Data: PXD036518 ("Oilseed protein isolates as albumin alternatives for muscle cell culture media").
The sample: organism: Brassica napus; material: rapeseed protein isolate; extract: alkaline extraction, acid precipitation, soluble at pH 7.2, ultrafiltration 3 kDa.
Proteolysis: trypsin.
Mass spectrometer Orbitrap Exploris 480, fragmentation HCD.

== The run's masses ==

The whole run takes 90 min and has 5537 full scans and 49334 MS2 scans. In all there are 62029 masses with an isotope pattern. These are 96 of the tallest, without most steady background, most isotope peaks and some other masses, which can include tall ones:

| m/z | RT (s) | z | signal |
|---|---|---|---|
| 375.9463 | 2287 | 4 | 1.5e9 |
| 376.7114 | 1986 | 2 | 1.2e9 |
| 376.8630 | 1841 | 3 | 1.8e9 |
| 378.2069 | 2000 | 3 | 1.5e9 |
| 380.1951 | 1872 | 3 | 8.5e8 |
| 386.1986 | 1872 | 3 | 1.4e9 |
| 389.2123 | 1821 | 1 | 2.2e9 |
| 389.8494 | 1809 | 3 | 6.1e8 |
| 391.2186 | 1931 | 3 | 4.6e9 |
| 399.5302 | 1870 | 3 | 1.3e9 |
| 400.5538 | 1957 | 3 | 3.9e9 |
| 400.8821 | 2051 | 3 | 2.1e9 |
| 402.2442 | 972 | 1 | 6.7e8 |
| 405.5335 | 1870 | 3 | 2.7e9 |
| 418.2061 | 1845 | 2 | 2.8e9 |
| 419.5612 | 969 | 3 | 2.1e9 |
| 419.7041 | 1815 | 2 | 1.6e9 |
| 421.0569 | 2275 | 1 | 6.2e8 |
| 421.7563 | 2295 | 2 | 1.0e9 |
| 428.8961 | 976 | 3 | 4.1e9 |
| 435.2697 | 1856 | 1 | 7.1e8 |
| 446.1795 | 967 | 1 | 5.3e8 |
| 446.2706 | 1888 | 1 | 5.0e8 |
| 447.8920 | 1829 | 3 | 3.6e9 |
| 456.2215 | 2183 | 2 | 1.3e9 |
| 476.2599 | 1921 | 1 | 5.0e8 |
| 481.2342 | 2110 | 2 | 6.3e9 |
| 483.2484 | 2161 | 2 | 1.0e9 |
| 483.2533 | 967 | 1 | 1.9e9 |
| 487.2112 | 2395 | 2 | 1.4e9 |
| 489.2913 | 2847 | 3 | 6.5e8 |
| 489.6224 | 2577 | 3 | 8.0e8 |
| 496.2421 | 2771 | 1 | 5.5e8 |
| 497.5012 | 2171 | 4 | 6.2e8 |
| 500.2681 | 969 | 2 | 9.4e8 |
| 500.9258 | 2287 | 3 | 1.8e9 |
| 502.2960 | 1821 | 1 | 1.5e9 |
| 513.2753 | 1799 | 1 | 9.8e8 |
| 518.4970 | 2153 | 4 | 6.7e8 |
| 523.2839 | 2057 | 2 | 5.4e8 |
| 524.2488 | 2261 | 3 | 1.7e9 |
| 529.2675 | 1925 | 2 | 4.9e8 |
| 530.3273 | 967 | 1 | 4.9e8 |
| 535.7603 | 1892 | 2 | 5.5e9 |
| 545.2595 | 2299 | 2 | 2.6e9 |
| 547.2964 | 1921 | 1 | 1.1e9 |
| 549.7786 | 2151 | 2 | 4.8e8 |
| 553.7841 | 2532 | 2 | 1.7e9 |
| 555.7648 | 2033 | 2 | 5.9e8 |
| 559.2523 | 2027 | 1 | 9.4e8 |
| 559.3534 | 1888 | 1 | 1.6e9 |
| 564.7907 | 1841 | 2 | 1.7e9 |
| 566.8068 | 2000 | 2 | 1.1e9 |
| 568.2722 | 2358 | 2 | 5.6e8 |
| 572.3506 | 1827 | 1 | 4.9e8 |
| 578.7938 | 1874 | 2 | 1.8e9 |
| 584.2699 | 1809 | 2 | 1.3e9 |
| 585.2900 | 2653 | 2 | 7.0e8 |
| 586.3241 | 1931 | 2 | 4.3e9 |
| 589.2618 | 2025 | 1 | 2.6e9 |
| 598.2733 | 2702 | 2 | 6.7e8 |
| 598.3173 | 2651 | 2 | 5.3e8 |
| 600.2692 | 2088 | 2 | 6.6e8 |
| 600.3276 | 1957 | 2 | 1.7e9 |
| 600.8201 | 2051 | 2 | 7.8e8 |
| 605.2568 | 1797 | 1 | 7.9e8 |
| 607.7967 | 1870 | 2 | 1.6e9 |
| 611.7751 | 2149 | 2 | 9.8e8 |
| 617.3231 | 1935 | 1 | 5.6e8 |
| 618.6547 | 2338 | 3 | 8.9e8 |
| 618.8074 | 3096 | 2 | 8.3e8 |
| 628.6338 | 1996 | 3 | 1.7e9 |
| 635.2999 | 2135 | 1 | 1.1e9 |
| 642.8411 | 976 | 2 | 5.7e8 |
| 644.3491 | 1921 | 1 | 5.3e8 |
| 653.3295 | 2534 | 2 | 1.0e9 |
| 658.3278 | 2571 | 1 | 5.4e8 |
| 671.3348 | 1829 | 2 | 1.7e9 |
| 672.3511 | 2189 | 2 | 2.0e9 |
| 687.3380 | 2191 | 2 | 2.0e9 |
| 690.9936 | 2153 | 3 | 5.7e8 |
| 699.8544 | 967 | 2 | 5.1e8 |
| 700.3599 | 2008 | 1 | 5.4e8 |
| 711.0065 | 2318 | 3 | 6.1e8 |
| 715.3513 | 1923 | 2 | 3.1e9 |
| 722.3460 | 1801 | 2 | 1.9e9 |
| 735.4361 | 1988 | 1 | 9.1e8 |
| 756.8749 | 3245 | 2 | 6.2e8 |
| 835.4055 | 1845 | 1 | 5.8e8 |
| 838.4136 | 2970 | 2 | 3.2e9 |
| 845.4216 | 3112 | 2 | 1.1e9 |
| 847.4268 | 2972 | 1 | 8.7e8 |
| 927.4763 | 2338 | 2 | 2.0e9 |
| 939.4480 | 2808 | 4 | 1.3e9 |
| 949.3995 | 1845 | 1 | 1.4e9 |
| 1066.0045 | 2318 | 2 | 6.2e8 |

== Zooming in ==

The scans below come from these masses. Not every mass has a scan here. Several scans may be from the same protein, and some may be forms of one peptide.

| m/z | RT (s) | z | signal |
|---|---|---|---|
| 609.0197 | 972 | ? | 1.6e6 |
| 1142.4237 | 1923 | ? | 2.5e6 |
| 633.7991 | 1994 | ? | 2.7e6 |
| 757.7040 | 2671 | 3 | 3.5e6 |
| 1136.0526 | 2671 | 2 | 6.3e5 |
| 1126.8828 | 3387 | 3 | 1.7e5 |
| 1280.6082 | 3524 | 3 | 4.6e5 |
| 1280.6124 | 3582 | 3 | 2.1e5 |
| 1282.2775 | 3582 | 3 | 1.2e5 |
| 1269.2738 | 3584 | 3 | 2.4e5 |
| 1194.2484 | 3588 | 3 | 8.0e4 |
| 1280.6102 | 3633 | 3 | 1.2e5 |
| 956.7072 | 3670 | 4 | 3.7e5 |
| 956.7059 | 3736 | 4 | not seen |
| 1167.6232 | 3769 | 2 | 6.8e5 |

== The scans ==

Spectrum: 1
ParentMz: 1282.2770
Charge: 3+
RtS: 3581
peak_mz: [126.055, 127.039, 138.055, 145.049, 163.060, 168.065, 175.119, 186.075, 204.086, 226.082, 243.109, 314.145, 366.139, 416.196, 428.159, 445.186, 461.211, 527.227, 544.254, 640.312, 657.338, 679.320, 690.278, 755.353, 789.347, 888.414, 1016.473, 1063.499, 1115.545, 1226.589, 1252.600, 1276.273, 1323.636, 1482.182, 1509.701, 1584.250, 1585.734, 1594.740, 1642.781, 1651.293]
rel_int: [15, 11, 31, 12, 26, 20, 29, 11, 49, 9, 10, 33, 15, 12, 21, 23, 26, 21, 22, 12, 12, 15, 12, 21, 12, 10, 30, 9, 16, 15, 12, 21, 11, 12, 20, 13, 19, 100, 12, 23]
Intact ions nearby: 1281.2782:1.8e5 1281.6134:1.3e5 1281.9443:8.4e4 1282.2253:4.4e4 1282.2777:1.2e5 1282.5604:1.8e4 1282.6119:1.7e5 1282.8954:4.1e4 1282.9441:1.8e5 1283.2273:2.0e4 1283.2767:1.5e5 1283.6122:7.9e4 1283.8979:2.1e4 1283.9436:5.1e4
Best hit: QNAMVLPQWNANANAVLYVTDGEAHVQVVNDNGDR with a sodium ion in place of a proton (+21.982 Da); the site is not settled (0.40)
Interpreted peaks:
| m/z | ion |
|---|---|
| 175.12 | y1 |
| 461.21 | y4 |
| 690.28 | y6 |
| 789.35 | y7 |
| 888.41 | y8 |
| 1016.47 | y9 |
| 1115.55 | y10 |
| 1252.60 | y11 |
| 1323.64 | y12 |
| 1509.70 | y14 |
| 755.35 | y14(2+) |
| 1482.18 | y27(2+) |
| 1594.74 | y29(2+) |
| 1651.29 | y30(2+) |
| 243.11 | b2 |
| 314.15 | b3 |
| 445.19 | b4 |
| 544.25 | b5 |
| 657.34 | b6 |
| 1585.73 | y29-H2O(2+) |
| 1642.78 | y30-NH3(2+) |
| 226.08 | b2-NH3 |
| 428.16 | b4-NH3 |
| 527.23 | b5-NH3 |
| 640.31 | b6-NH3 |
| 1276.27 | prec-H2O(3+) |
| 416.20 | int NAMV |

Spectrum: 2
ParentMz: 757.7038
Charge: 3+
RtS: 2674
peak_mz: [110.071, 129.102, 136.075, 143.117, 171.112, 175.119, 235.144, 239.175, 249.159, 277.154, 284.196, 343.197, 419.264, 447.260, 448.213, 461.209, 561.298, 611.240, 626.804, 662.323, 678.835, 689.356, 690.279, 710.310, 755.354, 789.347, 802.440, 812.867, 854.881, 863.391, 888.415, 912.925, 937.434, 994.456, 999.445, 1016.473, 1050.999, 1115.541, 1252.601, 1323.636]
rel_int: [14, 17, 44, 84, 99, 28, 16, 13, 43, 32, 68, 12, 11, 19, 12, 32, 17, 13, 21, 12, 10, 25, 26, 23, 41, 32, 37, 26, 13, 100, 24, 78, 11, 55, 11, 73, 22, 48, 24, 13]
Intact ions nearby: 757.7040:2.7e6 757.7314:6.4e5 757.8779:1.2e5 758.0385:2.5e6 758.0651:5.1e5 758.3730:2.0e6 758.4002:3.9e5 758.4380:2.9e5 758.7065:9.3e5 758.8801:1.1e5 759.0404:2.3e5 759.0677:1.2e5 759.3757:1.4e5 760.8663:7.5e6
Best hit: AVLYVTDGEAHVQVVNDNGDR (0.99)
Interpreted peaks:
| m/z | ion |
|---|---|
| 175.12 | y1 |
| 461.21 | y4 |
| 690.28 | y6 |
| 789.35 | y7 |
| 888.42 | y8 |
| 1016.47 | y9 |
| 1115.54 | y10 |
| 1252.60 | y11 |
| 626.80 | y11(2+) |
| 1323.64 | y12 |
| 662.32 | y12(2+) |
| 755.35 | y14(2+) |
| 812.87 | y15(2+) |
| 863.39 | y16(2+) |
| 912.93 | y17(2+) |
| 994.46 | y18(2+) |
| 1051.00 | y19(2+) |
| 171.11 | b2 |
| 284.20 | b3 |
| 447.26 | b4 |
| 999.45 | y9-NH3 |
| 854.88 | y16-NH3(2+) |
| 143.12 | a2 |
| 419.26 | a4 |
| 249.16 | int LY-CO |
| 277.15 | int LY |
| 110.07 | H immonium |
| 136.08 | Y immonium |

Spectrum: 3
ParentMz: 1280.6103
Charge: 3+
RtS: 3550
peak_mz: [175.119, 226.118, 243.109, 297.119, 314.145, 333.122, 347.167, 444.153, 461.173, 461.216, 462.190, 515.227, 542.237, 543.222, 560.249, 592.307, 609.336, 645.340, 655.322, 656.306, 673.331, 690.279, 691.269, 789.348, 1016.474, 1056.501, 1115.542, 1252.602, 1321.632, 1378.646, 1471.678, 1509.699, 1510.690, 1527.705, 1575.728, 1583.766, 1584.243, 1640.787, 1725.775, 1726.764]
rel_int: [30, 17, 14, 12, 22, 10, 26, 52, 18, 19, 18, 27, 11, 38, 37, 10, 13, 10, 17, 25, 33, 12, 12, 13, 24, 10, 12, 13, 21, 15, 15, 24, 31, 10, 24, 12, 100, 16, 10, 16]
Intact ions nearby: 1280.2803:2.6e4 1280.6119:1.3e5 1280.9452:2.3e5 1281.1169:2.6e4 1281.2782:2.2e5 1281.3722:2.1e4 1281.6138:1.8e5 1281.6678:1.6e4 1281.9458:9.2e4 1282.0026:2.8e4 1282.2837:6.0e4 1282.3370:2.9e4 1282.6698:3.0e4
Best hit: QNAM(+15.99)VLPQWNANAN(+0.98)AVLYVTDGEAHVQVVNDNGDR (0.40); else QNAM(+15.99)VLPQWNAN(+0.98)ANAVLYVTDGEAHVQVVNDNGDR (0.40); else QNAM(+15.99)VLPQWN(+0.98)ANANAVLYVTDGEAHVQVVNDNGDR (0.10)
Interpreted peaks (best match):
| m/z | ion |
|---|---|
| 175.12 | y1 |
| 347.17 | y3 |
| 690.28 | y6 |
| 789.35 | y7 |
| 1016.47 | y9 |
| 1115.54 | y10 |
| 1252.60 | y11 |
| 1509.70 | y14 |
| 1725.78 | y16 |
| 1321.63 | y25(2+) |
| 1378.65 | y26(2+) |
| 1471.68 | y27(2+) |
| 1584.24 | y29(2+) |
| 1640.79 | y30(2+) |
| 243.11 | b2 |
| 314.15 | b3 |
| 560.25 | b5 |
| 673.33 | b6 |
| 1575.73 | y29-NH3(2+) |
| 297.12 | b3-NH3 |
| 444.15 | b4-NH3 |
| 542.24 | b5-H2O |
| 543.22 | b5-NH3 |
| 609.34 | b6-CH4SO |
| 655.32 | b6-H2O |
| 656.31 | b6-NH3 |
| 645.34 | a6 |
| 226.12 | int PQ |
| 333.12 | int NAM(+15.99) |
| 1510.69 | y14 13C |
| 1726.76 | y16 13C |

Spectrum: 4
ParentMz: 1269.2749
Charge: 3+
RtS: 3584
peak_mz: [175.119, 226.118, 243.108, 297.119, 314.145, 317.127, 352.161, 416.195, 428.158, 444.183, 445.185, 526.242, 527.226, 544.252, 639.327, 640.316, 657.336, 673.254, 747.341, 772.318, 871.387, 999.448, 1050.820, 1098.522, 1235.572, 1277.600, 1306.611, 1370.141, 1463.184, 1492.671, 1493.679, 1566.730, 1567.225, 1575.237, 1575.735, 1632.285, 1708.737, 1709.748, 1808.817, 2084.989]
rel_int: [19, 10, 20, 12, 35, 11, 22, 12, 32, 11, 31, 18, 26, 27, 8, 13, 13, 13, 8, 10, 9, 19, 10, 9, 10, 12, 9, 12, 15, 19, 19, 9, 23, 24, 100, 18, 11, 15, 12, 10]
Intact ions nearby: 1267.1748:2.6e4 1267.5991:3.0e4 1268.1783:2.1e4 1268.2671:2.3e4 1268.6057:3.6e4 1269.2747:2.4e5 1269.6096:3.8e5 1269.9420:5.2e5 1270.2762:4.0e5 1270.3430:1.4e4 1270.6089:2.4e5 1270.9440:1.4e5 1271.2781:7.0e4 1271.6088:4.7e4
Best hit: QNAMVLPQWNANANAVLYVTDGEAHVQVVNDN(-17.03)GDR (0.35)
Interpreted peaks:
| m/z | ion |
|---|---|
| 175.12 | y1 |
| 444.18 | y4 |
| 673.25 | y6 |
| 772.32 | y7 |
| 871.39 | y8 |
| 999.45 | y9 |
| 1098.52 | y10 |
| 1235.57 | y11 |
| 1306.61 | y12 |
| 1492.67 | y14 |
| 1708.74 | y16 |
| 1575.24 | y29(2+) |
| 243.11 | b2 |
| 314.15 | b3 |
| 445.19 | b4 |
| 544.25 | b5 |
| 657.34 | b6 |
| 1566.73 | y29-NH3(2+) |
| 297.12 | b3-NH3 |
| 428.16 | b4-NH3 |
| 526.24 | b5-H2O |
| 527.23 | b5-NH3 |
| 639.33 | b6-H2O |
| 640.32 | b6-NH3 |
| 226.12 | int PQ |
| 317.13 | int NAM |
| 416.20 | int NAMV |
| 1493.68 | y14 13C |
| 1567.23 | y29-NH3(2+) 13C |
| 1709.75 | y16 13C |

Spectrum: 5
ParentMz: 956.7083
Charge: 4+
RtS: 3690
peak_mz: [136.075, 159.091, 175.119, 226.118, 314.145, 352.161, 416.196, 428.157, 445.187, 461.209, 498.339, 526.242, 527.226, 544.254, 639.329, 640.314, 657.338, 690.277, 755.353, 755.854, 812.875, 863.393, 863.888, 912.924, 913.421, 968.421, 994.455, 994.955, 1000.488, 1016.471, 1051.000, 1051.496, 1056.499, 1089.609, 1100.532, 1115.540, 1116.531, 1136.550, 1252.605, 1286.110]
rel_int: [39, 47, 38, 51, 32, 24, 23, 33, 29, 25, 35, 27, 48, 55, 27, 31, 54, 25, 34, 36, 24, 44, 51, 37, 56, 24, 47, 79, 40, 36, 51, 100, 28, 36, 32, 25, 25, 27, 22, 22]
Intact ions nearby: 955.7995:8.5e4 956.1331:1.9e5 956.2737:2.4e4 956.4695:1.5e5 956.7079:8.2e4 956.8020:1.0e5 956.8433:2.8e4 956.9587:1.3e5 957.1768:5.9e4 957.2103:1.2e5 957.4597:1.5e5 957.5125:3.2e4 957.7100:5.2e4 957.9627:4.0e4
Best hit: QNAMVLPQWNAN(+0.98)ANAVLYVTDGEAHVQVVNDNGDR (0.40); else QNAMVLPQWNANAN(+0.98)AVLYVTDGEAHVQVVNDNGDR (0.35); else QNAMVLPQWNANANAVLYVTDGEAHVQVVNDNGDR selected as M+1 (0.10); else QNAMVLPQWN(+0.98)ANANAVLYVTDGEAHVQVVNDNGDR (0.05)
Interpreted peaks (best match):
| m/z | ion |
|---|---|
| 175.12 | y1 |
| 461.21 | y4 |
| 690.28 | y6 |
| 1016.47 | y9 |
| 1115.54 | y10 |
| 1252.61 | y11 |
| 755.35 | y14(2+) |
| 812.88 | y15(2+) |
| 863.39 | y16(2+) |
| 912.92 | y17(2+) |
| 994.46 | y18(2+) |
| 1051.00 | y19(2+) |
| 1100.53 | y20(2+) |
| 1286.11 | y24(2+) |
| 1056.50 | y29(3+) |
| 314.15 | b3 |
| 445.19 | b4 |
| 544.25 | b5 |
| 657.34 | b6 |
| 428.16 | b4-NH3 |
| 526.24 | b5-H2O |
| 527.23 | b5-NH3 |
| 639.33 | b6-H2O |
| 640.31 | b6-NH3 |
| 1051.50 | b9-NH3 |
| 226.12 | int PQ |
| 416.20 | int NAMV |
| 136.08 | Y immonium |
| 159.09 | W immonium |
| 755.85 | y14(2+) 13C |
| 863.89 | y16(2+) 13C |
| 913.42 | y17(2+) 13C |
| 994.96 | y18(2+) 13C |

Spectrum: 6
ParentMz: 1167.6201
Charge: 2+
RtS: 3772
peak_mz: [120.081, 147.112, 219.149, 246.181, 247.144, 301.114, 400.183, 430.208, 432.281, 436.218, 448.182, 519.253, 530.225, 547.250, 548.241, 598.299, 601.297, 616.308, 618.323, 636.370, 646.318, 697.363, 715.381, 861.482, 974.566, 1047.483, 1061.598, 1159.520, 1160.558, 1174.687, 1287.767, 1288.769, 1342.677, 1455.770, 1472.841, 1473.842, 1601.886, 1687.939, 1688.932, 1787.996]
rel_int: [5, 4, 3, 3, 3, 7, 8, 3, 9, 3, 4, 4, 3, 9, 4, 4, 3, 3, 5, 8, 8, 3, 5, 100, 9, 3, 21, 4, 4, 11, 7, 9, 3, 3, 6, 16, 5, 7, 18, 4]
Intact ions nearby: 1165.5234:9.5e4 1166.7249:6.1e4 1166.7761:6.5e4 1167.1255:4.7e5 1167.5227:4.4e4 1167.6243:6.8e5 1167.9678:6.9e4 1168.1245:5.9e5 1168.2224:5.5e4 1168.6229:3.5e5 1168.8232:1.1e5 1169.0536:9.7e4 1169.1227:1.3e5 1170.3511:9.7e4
Best hit: VFDGQVSQ(+0.98)GQLLSIPQGFSVVK (0.50); else VFDGQVSQGQ(+0.98)LLSIPQGFSVVK (0.45)
Interpreted peaks (best match):
| m/z | ion |
|---|---|
| 147.11 | y1 |
| 246.18 | y2 |
| 432.28 | y4 |
| 636.37 | y6 |
| 861.48 | y8 |
| 974.57 | y9 |
| 1061.60 | y10 |
| 1174.69 | y11 |
| 1287.77 | y12 |
| 1472.84 | y14 |
| 1601.89 | y15 |
| 1688.93 | y16 |
| 1788.00 | y17 |
| 247.14 | b2 |
| 547.25 | b5 |
| 646.32 | b6 |
| 1047.48 | b10 |
| 1160.56 | b11 |
| 530.23 | b5-NH3 |
| 219.15 | a2 |
| 519.25 | a5 |
| 618.32 | a6 |
| 301.11 | int DGQ |
| 400.18 | int DGQV |
| 430.21 | int PQGF |
| 448.18 | int FDGQ |
| 616.31 | int PQGFSV |
| 120.08 | F immonium |
| 1288.77 | y12 13C |

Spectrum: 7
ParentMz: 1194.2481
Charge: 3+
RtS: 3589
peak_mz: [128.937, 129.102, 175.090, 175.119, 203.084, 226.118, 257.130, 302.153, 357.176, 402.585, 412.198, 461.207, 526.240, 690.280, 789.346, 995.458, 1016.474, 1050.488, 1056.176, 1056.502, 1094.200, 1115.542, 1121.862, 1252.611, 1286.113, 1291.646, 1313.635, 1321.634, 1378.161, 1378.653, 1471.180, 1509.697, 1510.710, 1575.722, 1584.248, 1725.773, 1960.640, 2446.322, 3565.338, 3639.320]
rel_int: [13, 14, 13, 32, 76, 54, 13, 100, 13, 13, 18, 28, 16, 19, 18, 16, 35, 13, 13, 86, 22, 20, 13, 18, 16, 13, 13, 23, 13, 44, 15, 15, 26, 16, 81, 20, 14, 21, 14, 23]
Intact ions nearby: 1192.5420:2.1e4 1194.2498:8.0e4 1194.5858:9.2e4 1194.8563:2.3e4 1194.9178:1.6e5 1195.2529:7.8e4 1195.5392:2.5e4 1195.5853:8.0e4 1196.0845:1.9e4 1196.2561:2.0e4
Relative to scan 2, this peptide measures about 1309.63 Da heavier. Recurring here: that scan's y1, y4, y6, y7, y9, y10 and y11.
Best hit: AMVLPQWNANANAVLYVTDGEAHVQVVNDNGDR (0.90)
Interpreted peaks:
| m/z | ion |
|---|---|
| 175.12 | y1 |
| 461.21 | y4 |
| 690.28 | y6 |
| 789.35 | y7 |
| 1016.47 | y9 |
| 1115.54 | y10 |
| 1252.61 | y11 |
| 1509.70 | y14 |
| 1725.77 | y16 |
| 1378.16 | y26(2+) |
| 1471.18 | y27(2+) |
| 203.08 | b2 |
| 302.15 | b3 |
| 175.09 | a2 |
| 226.12 | int PQ |
| 412.20 | int PQW |
| 526.24 | int PQWN |
| 1510.71 | y14 13C |

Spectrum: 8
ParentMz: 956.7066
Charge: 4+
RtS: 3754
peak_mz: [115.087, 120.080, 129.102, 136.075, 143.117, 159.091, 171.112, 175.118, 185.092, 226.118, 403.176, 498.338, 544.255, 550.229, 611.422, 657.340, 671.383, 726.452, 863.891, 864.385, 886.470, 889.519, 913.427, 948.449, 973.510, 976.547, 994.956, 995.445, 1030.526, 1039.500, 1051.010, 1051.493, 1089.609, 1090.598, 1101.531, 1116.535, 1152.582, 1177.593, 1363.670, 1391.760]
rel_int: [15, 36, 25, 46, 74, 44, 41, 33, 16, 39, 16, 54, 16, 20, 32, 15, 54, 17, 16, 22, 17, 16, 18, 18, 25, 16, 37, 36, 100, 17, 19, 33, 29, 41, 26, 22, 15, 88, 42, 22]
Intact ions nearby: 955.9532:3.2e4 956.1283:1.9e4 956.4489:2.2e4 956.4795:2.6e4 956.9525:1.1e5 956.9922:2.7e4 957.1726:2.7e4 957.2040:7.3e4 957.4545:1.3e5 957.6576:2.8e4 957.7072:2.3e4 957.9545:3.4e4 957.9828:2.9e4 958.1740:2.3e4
Best hit: QNAMVLPQWNANANAVLYVTDGEAHVQVVNDN(+0.98)GDR (0.40); else QNAMVLPQWNANANAVLYVTDGEAHVQVVN(+0.98)DNGDR (0.05)
Interpreted peaks (best match):
| m/z | ion |
|---|---|
| 175.12 | y1 |
| 1116.54 | y10 |
| 863.89 | y16(2+) |
| 913.43 | y17(2+) |
| 994.96 | y18(2+) |
| 1051.49 | y19(2+) |
| 544.26 | b5 |
| 657.34 | b6 |
| 136.08 | Y immonium |
| 159.09 | W immonium |
| 864.39 | y16(2+) 13C |

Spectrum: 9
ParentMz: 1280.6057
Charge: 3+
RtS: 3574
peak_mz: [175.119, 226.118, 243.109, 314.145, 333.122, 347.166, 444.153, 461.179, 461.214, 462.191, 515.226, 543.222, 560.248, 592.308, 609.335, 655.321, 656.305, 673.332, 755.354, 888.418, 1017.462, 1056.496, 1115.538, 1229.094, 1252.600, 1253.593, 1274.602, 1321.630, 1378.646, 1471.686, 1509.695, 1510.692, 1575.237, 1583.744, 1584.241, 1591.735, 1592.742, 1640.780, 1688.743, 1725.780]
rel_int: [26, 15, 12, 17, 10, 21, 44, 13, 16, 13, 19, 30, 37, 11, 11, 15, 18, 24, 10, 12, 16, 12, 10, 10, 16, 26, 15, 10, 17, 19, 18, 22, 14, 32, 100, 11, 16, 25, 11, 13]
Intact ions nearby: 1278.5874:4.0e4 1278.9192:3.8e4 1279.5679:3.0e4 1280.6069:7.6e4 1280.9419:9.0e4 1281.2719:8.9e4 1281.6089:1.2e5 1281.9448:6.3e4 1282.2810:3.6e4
Relative to scan 7, the neutral mass is about 259.07 Da heavier. Recurring here: scan 7's y1, y4, y10, y11, y14 and y16.
Best hit: QNAM(+15.99)VLPQWNANAN(+0.98)AVLYVTDGEAHVQVVNDNGDR (0.70); else QNAM(+15.99)VLPQWNAN(+0.98)ANAVLYVTDGEAHVQVVNDNGDR (0.15)
Interpreted peaks (best match):
| m/z | ion |
|---|---|
| 175.12 | y1 |
| 347.17 | y3 |
| 461.21 | y4 |
| 888.42 | y8 |
| 1115.54 | y10 |
| 1252.60 | y11 |
| 1509.70 | y14 |
| 755.35 | y14(2+) |
| 1725.78 | y16 |
| 1229.09 | y23(2+) |
| 1321.63 | y25(2+) |
| 1378.65 | y26(2+) |
| 1471.69 | y27(2+) |
| 1584.24 | y29(2+) |
| 243.11 | b2 |
| 314.15 | b3 |
| 461.18 | b4 |
| 560.25 | b5 |
| 673.33 | b6 |
| 1575.24 | y29-H2O(2+) |
| 444.15 | b4-NH3 |
| 543.22 | b5-NH3 |
| 609.34 | b6-CH4SO |
| 655.32 | b6-H2O |
| 656.31 | b6-NH3 |
| 1274.60 | prec-H2O(3+) |
| 226.12 | int PQ |
| 333.12 | int NAM(+15.99) |
| 1510.69 | y14 13C |

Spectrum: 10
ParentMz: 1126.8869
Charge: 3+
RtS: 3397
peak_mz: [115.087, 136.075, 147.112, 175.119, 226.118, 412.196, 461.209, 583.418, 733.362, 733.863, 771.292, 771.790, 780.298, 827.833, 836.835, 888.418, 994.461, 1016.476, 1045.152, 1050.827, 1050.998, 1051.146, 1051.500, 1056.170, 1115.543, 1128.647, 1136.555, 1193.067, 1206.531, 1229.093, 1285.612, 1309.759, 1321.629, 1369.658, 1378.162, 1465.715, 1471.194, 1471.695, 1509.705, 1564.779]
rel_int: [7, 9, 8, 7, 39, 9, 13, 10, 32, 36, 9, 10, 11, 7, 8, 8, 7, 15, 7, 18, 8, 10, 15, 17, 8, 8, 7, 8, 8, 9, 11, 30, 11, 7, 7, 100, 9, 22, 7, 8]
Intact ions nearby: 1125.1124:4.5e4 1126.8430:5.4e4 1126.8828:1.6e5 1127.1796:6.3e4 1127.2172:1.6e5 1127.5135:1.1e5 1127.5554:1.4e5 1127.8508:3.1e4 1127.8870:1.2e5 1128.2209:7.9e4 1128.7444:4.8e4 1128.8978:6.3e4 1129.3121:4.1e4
Relative to scan 7, the neutral mass is about 202.08 Da lighter. The peaks in common include scan 7's y1, y4, y9, y10, y14, y26(2+) and y27(2+).
Best hit: VLPQWNANANAVLYVTDGEAHVQVVNDNGDR (0.90)
Interpreted peaks:
| m/z | ion |
|---|---|
| 175.12 | y1 |
| 461.21 | y4 |
| 888.42 | y8 |
| 1016.48 | y9 |
| 1115.54 | y10 |
| 1509.71 | y14 |
| 994.46 | y18(2+) |
| 1051.00 | y19(2+) |
| 1193.07 | y22(2+) |
| 1285.61 | y24(2+) |
| 1378.16 | y26(2+) |
| 1471.19 | y27(2+) |
| 1056.17 | y29(3+) |
| 412.20 | int PQW |
| 136.08 | Y immonium |
| 1051.50 | y19(2+) 13C |
| 1471.70 | y27(2+) 13C |

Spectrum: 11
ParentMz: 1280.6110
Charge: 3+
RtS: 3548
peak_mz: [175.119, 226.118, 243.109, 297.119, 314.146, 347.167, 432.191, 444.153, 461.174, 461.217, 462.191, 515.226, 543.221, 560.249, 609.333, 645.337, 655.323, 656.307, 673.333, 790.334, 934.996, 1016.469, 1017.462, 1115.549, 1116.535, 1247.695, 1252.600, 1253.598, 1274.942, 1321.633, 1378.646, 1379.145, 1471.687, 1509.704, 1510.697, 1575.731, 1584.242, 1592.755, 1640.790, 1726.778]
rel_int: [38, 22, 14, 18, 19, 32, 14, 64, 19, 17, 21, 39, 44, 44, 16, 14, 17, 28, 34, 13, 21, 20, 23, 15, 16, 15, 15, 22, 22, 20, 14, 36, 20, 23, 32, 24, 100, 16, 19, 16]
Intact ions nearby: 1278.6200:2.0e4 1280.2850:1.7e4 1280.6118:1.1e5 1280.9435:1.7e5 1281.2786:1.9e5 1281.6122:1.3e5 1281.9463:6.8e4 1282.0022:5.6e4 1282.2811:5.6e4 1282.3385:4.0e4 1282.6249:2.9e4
Best hit: QNAM(+15.99)VLPQWNANANAVLYVTDGEAHVQVVNDN(+0.98)GDR (0.95)
Interpreted peaks:
| m/z | ion |
|---|---|
| 175.12 | y1 |
| 347.17 | y3 |
| 462.19 | y4 |
| 790.33 | y7 |
| 1017.46 | y9 |
| 1116.54 | y10 |
| 1253.60 | y11 |
| 1510.70 | y14 |
| 1726.78 | y16 |
| 1321.63 | y25(2+) |
| 1378.65 | y26(2+) |
| 1471.69 | y27(2+) |
| 1584.24 | y29(2+) |
| 1640.79 | y30(2+) |
| 243.11 | b2 |
| 314.15 | b3 |
| 560.25 | b5 |
| 673.33 | b6 |
| 1575.73 | y29-NH3(2+) |
| 297.12 | b3-NH3 |
| 444.15 | b4-NH3 |
| 543.22 | b5-NH3 |
| 609.33 | b6-CH4SO |
| 655.32 | b6-H2O |
| 656.31 | b6-NH3 |
| 645.34 | a6 |
| 1274.94 | prec-NH3(3+) |
| 226.12 | int PQ |
| 432.19 | int NAM(+15.99)V |
| 1379.15 | y26(2+) 13C |

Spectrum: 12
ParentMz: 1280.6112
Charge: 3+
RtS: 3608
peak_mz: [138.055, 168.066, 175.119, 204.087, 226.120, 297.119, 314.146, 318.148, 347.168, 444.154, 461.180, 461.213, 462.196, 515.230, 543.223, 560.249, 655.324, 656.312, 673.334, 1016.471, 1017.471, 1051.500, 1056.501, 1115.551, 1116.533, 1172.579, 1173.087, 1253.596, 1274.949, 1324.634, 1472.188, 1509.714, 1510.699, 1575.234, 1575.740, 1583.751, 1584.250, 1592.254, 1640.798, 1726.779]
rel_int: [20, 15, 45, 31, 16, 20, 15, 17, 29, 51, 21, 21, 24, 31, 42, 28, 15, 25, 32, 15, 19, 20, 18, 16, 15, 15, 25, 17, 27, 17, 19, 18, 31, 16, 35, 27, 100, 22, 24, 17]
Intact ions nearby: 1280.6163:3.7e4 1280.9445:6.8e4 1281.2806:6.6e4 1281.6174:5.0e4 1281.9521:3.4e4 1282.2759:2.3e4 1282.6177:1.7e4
Same precursor as scan 11. Recurring here: that scan's y4, y9, y10, y11, y14, y16, y29(2+) and y30(2+).
Best hit: QNAM(+15.99)VLPQWNANANAVLYVTDGEAHVQVVNDN(+0.98)GDR (0.80)
Interpreted peaks:
| m/z | ion |
|---|---|
| 175.12 | y1 |
| 347.17 | y3 |
| 462.20 | y4 |
| 1017.47 | y9 |
| 1116.53 | y10 |
| 1253.60 | y11 |
| 1324.63 | y12 |
| 1510.70 | y14 |
| 1726.78 | y16 |
| 1051.50 | y19(2+) |
| 1584.25 | y29(2+) |
| 1640.80 | y30(2+) |
| 314.15 | b3 |
| 461.18 | b4 |
| 560.25 | b5 |
| 673.33 | b6 |
| 1575.23 | y29-H2O(2+) |
| 1575.74 | y29-NH3(2+) |
| 297.12 | b3-NH3 |
| 444.15 | b4-NH3 |
| 543.22 | b5-NH3 |
| 655.32 | b6-H2O |
| 656.31 | b6-NH3 |
| 1274.95 | prec-NH3(3+) |
| 226.12 | int PQ |
| 318.15 | int AM(+15.99)V |

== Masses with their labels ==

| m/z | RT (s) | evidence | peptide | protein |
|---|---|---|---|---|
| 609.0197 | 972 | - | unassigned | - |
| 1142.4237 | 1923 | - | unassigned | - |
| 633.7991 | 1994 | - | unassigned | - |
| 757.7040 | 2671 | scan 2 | AVLYVTDGEAHVQVVNDNGDR | CRUA (or a close relative) |
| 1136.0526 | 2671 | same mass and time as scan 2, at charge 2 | AVLYVTDGEAHVQVVNDNGDR | CRUA (or a close relative) |
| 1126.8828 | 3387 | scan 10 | VLPQWNANANAVLYVTDGEAHVQVVNDNGDR | CRUA (or a close relative) |
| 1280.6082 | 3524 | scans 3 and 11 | QNAM(+15.99)VLPQWNANANAVLYVTDGEAHVQVVNDN(+0.98)GDR | CRUA (or a close relative) |
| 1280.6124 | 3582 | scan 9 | QNAM(+15.99)VLPQWNANAN(+0.98)AVLYVTDGEAHVQVVNDNGDR (site uncertain) | CRUA (or a close relative) |
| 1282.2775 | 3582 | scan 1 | QNAMVLPQWNANANAVLYVTDGEAHVQVVNDNGDR and a sodium ion in place of a proton (+21.982 Da), position not fixed by the fragments (only a guess) | CRUA (or a close relative), if the peptide is right |
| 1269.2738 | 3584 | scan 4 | QNAMVLPQWNANANAVLYVTDGEAHVQVVNDN(-17.03)GDR (only a guess) | CRUA (or a close relative), if the peptide is right |
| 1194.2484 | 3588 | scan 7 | AMVLPQWNANANAVLYVTDGEAHVQVVNDNGDR | CRUA (or a close relative) |
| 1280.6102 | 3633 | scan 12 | QNAM(+15.99)VLPQWNANANAVLYVTDGEAHVQVVNDN(+0.98)GDR (uncertain) | CRUA (or a close relative), if the peptide is right |
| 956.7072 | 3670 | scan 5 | QNAMVLPQWNAN(+0.98)ANAVLYVTDGEAHVQVVNDNGDR (modification uncertain) | CRUA (or a close relative) |
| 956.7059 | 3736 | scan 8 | QNAMVLPQWNANANAVLYVTDGEAHVQVVNDN(+0.98)GDR (only a guess) | CRUA (or a close relative), if the peptide is right |
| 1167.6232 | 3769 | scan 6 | VFDGQVSQ(+0.98)GQLLSIPQGFSVVK (site uncertain) | CRUA (or a close relative) |

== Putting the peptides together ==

- Scans 2, 3, 5, 6, 7, 9, 10 and 11: 5 peptides of Cruciferin (CRUA, P11090). These scans cover residues 354-410 of its 488 residues. Each could also come from a close relative. Scans 1, 4, 8 and 12 may belong here too.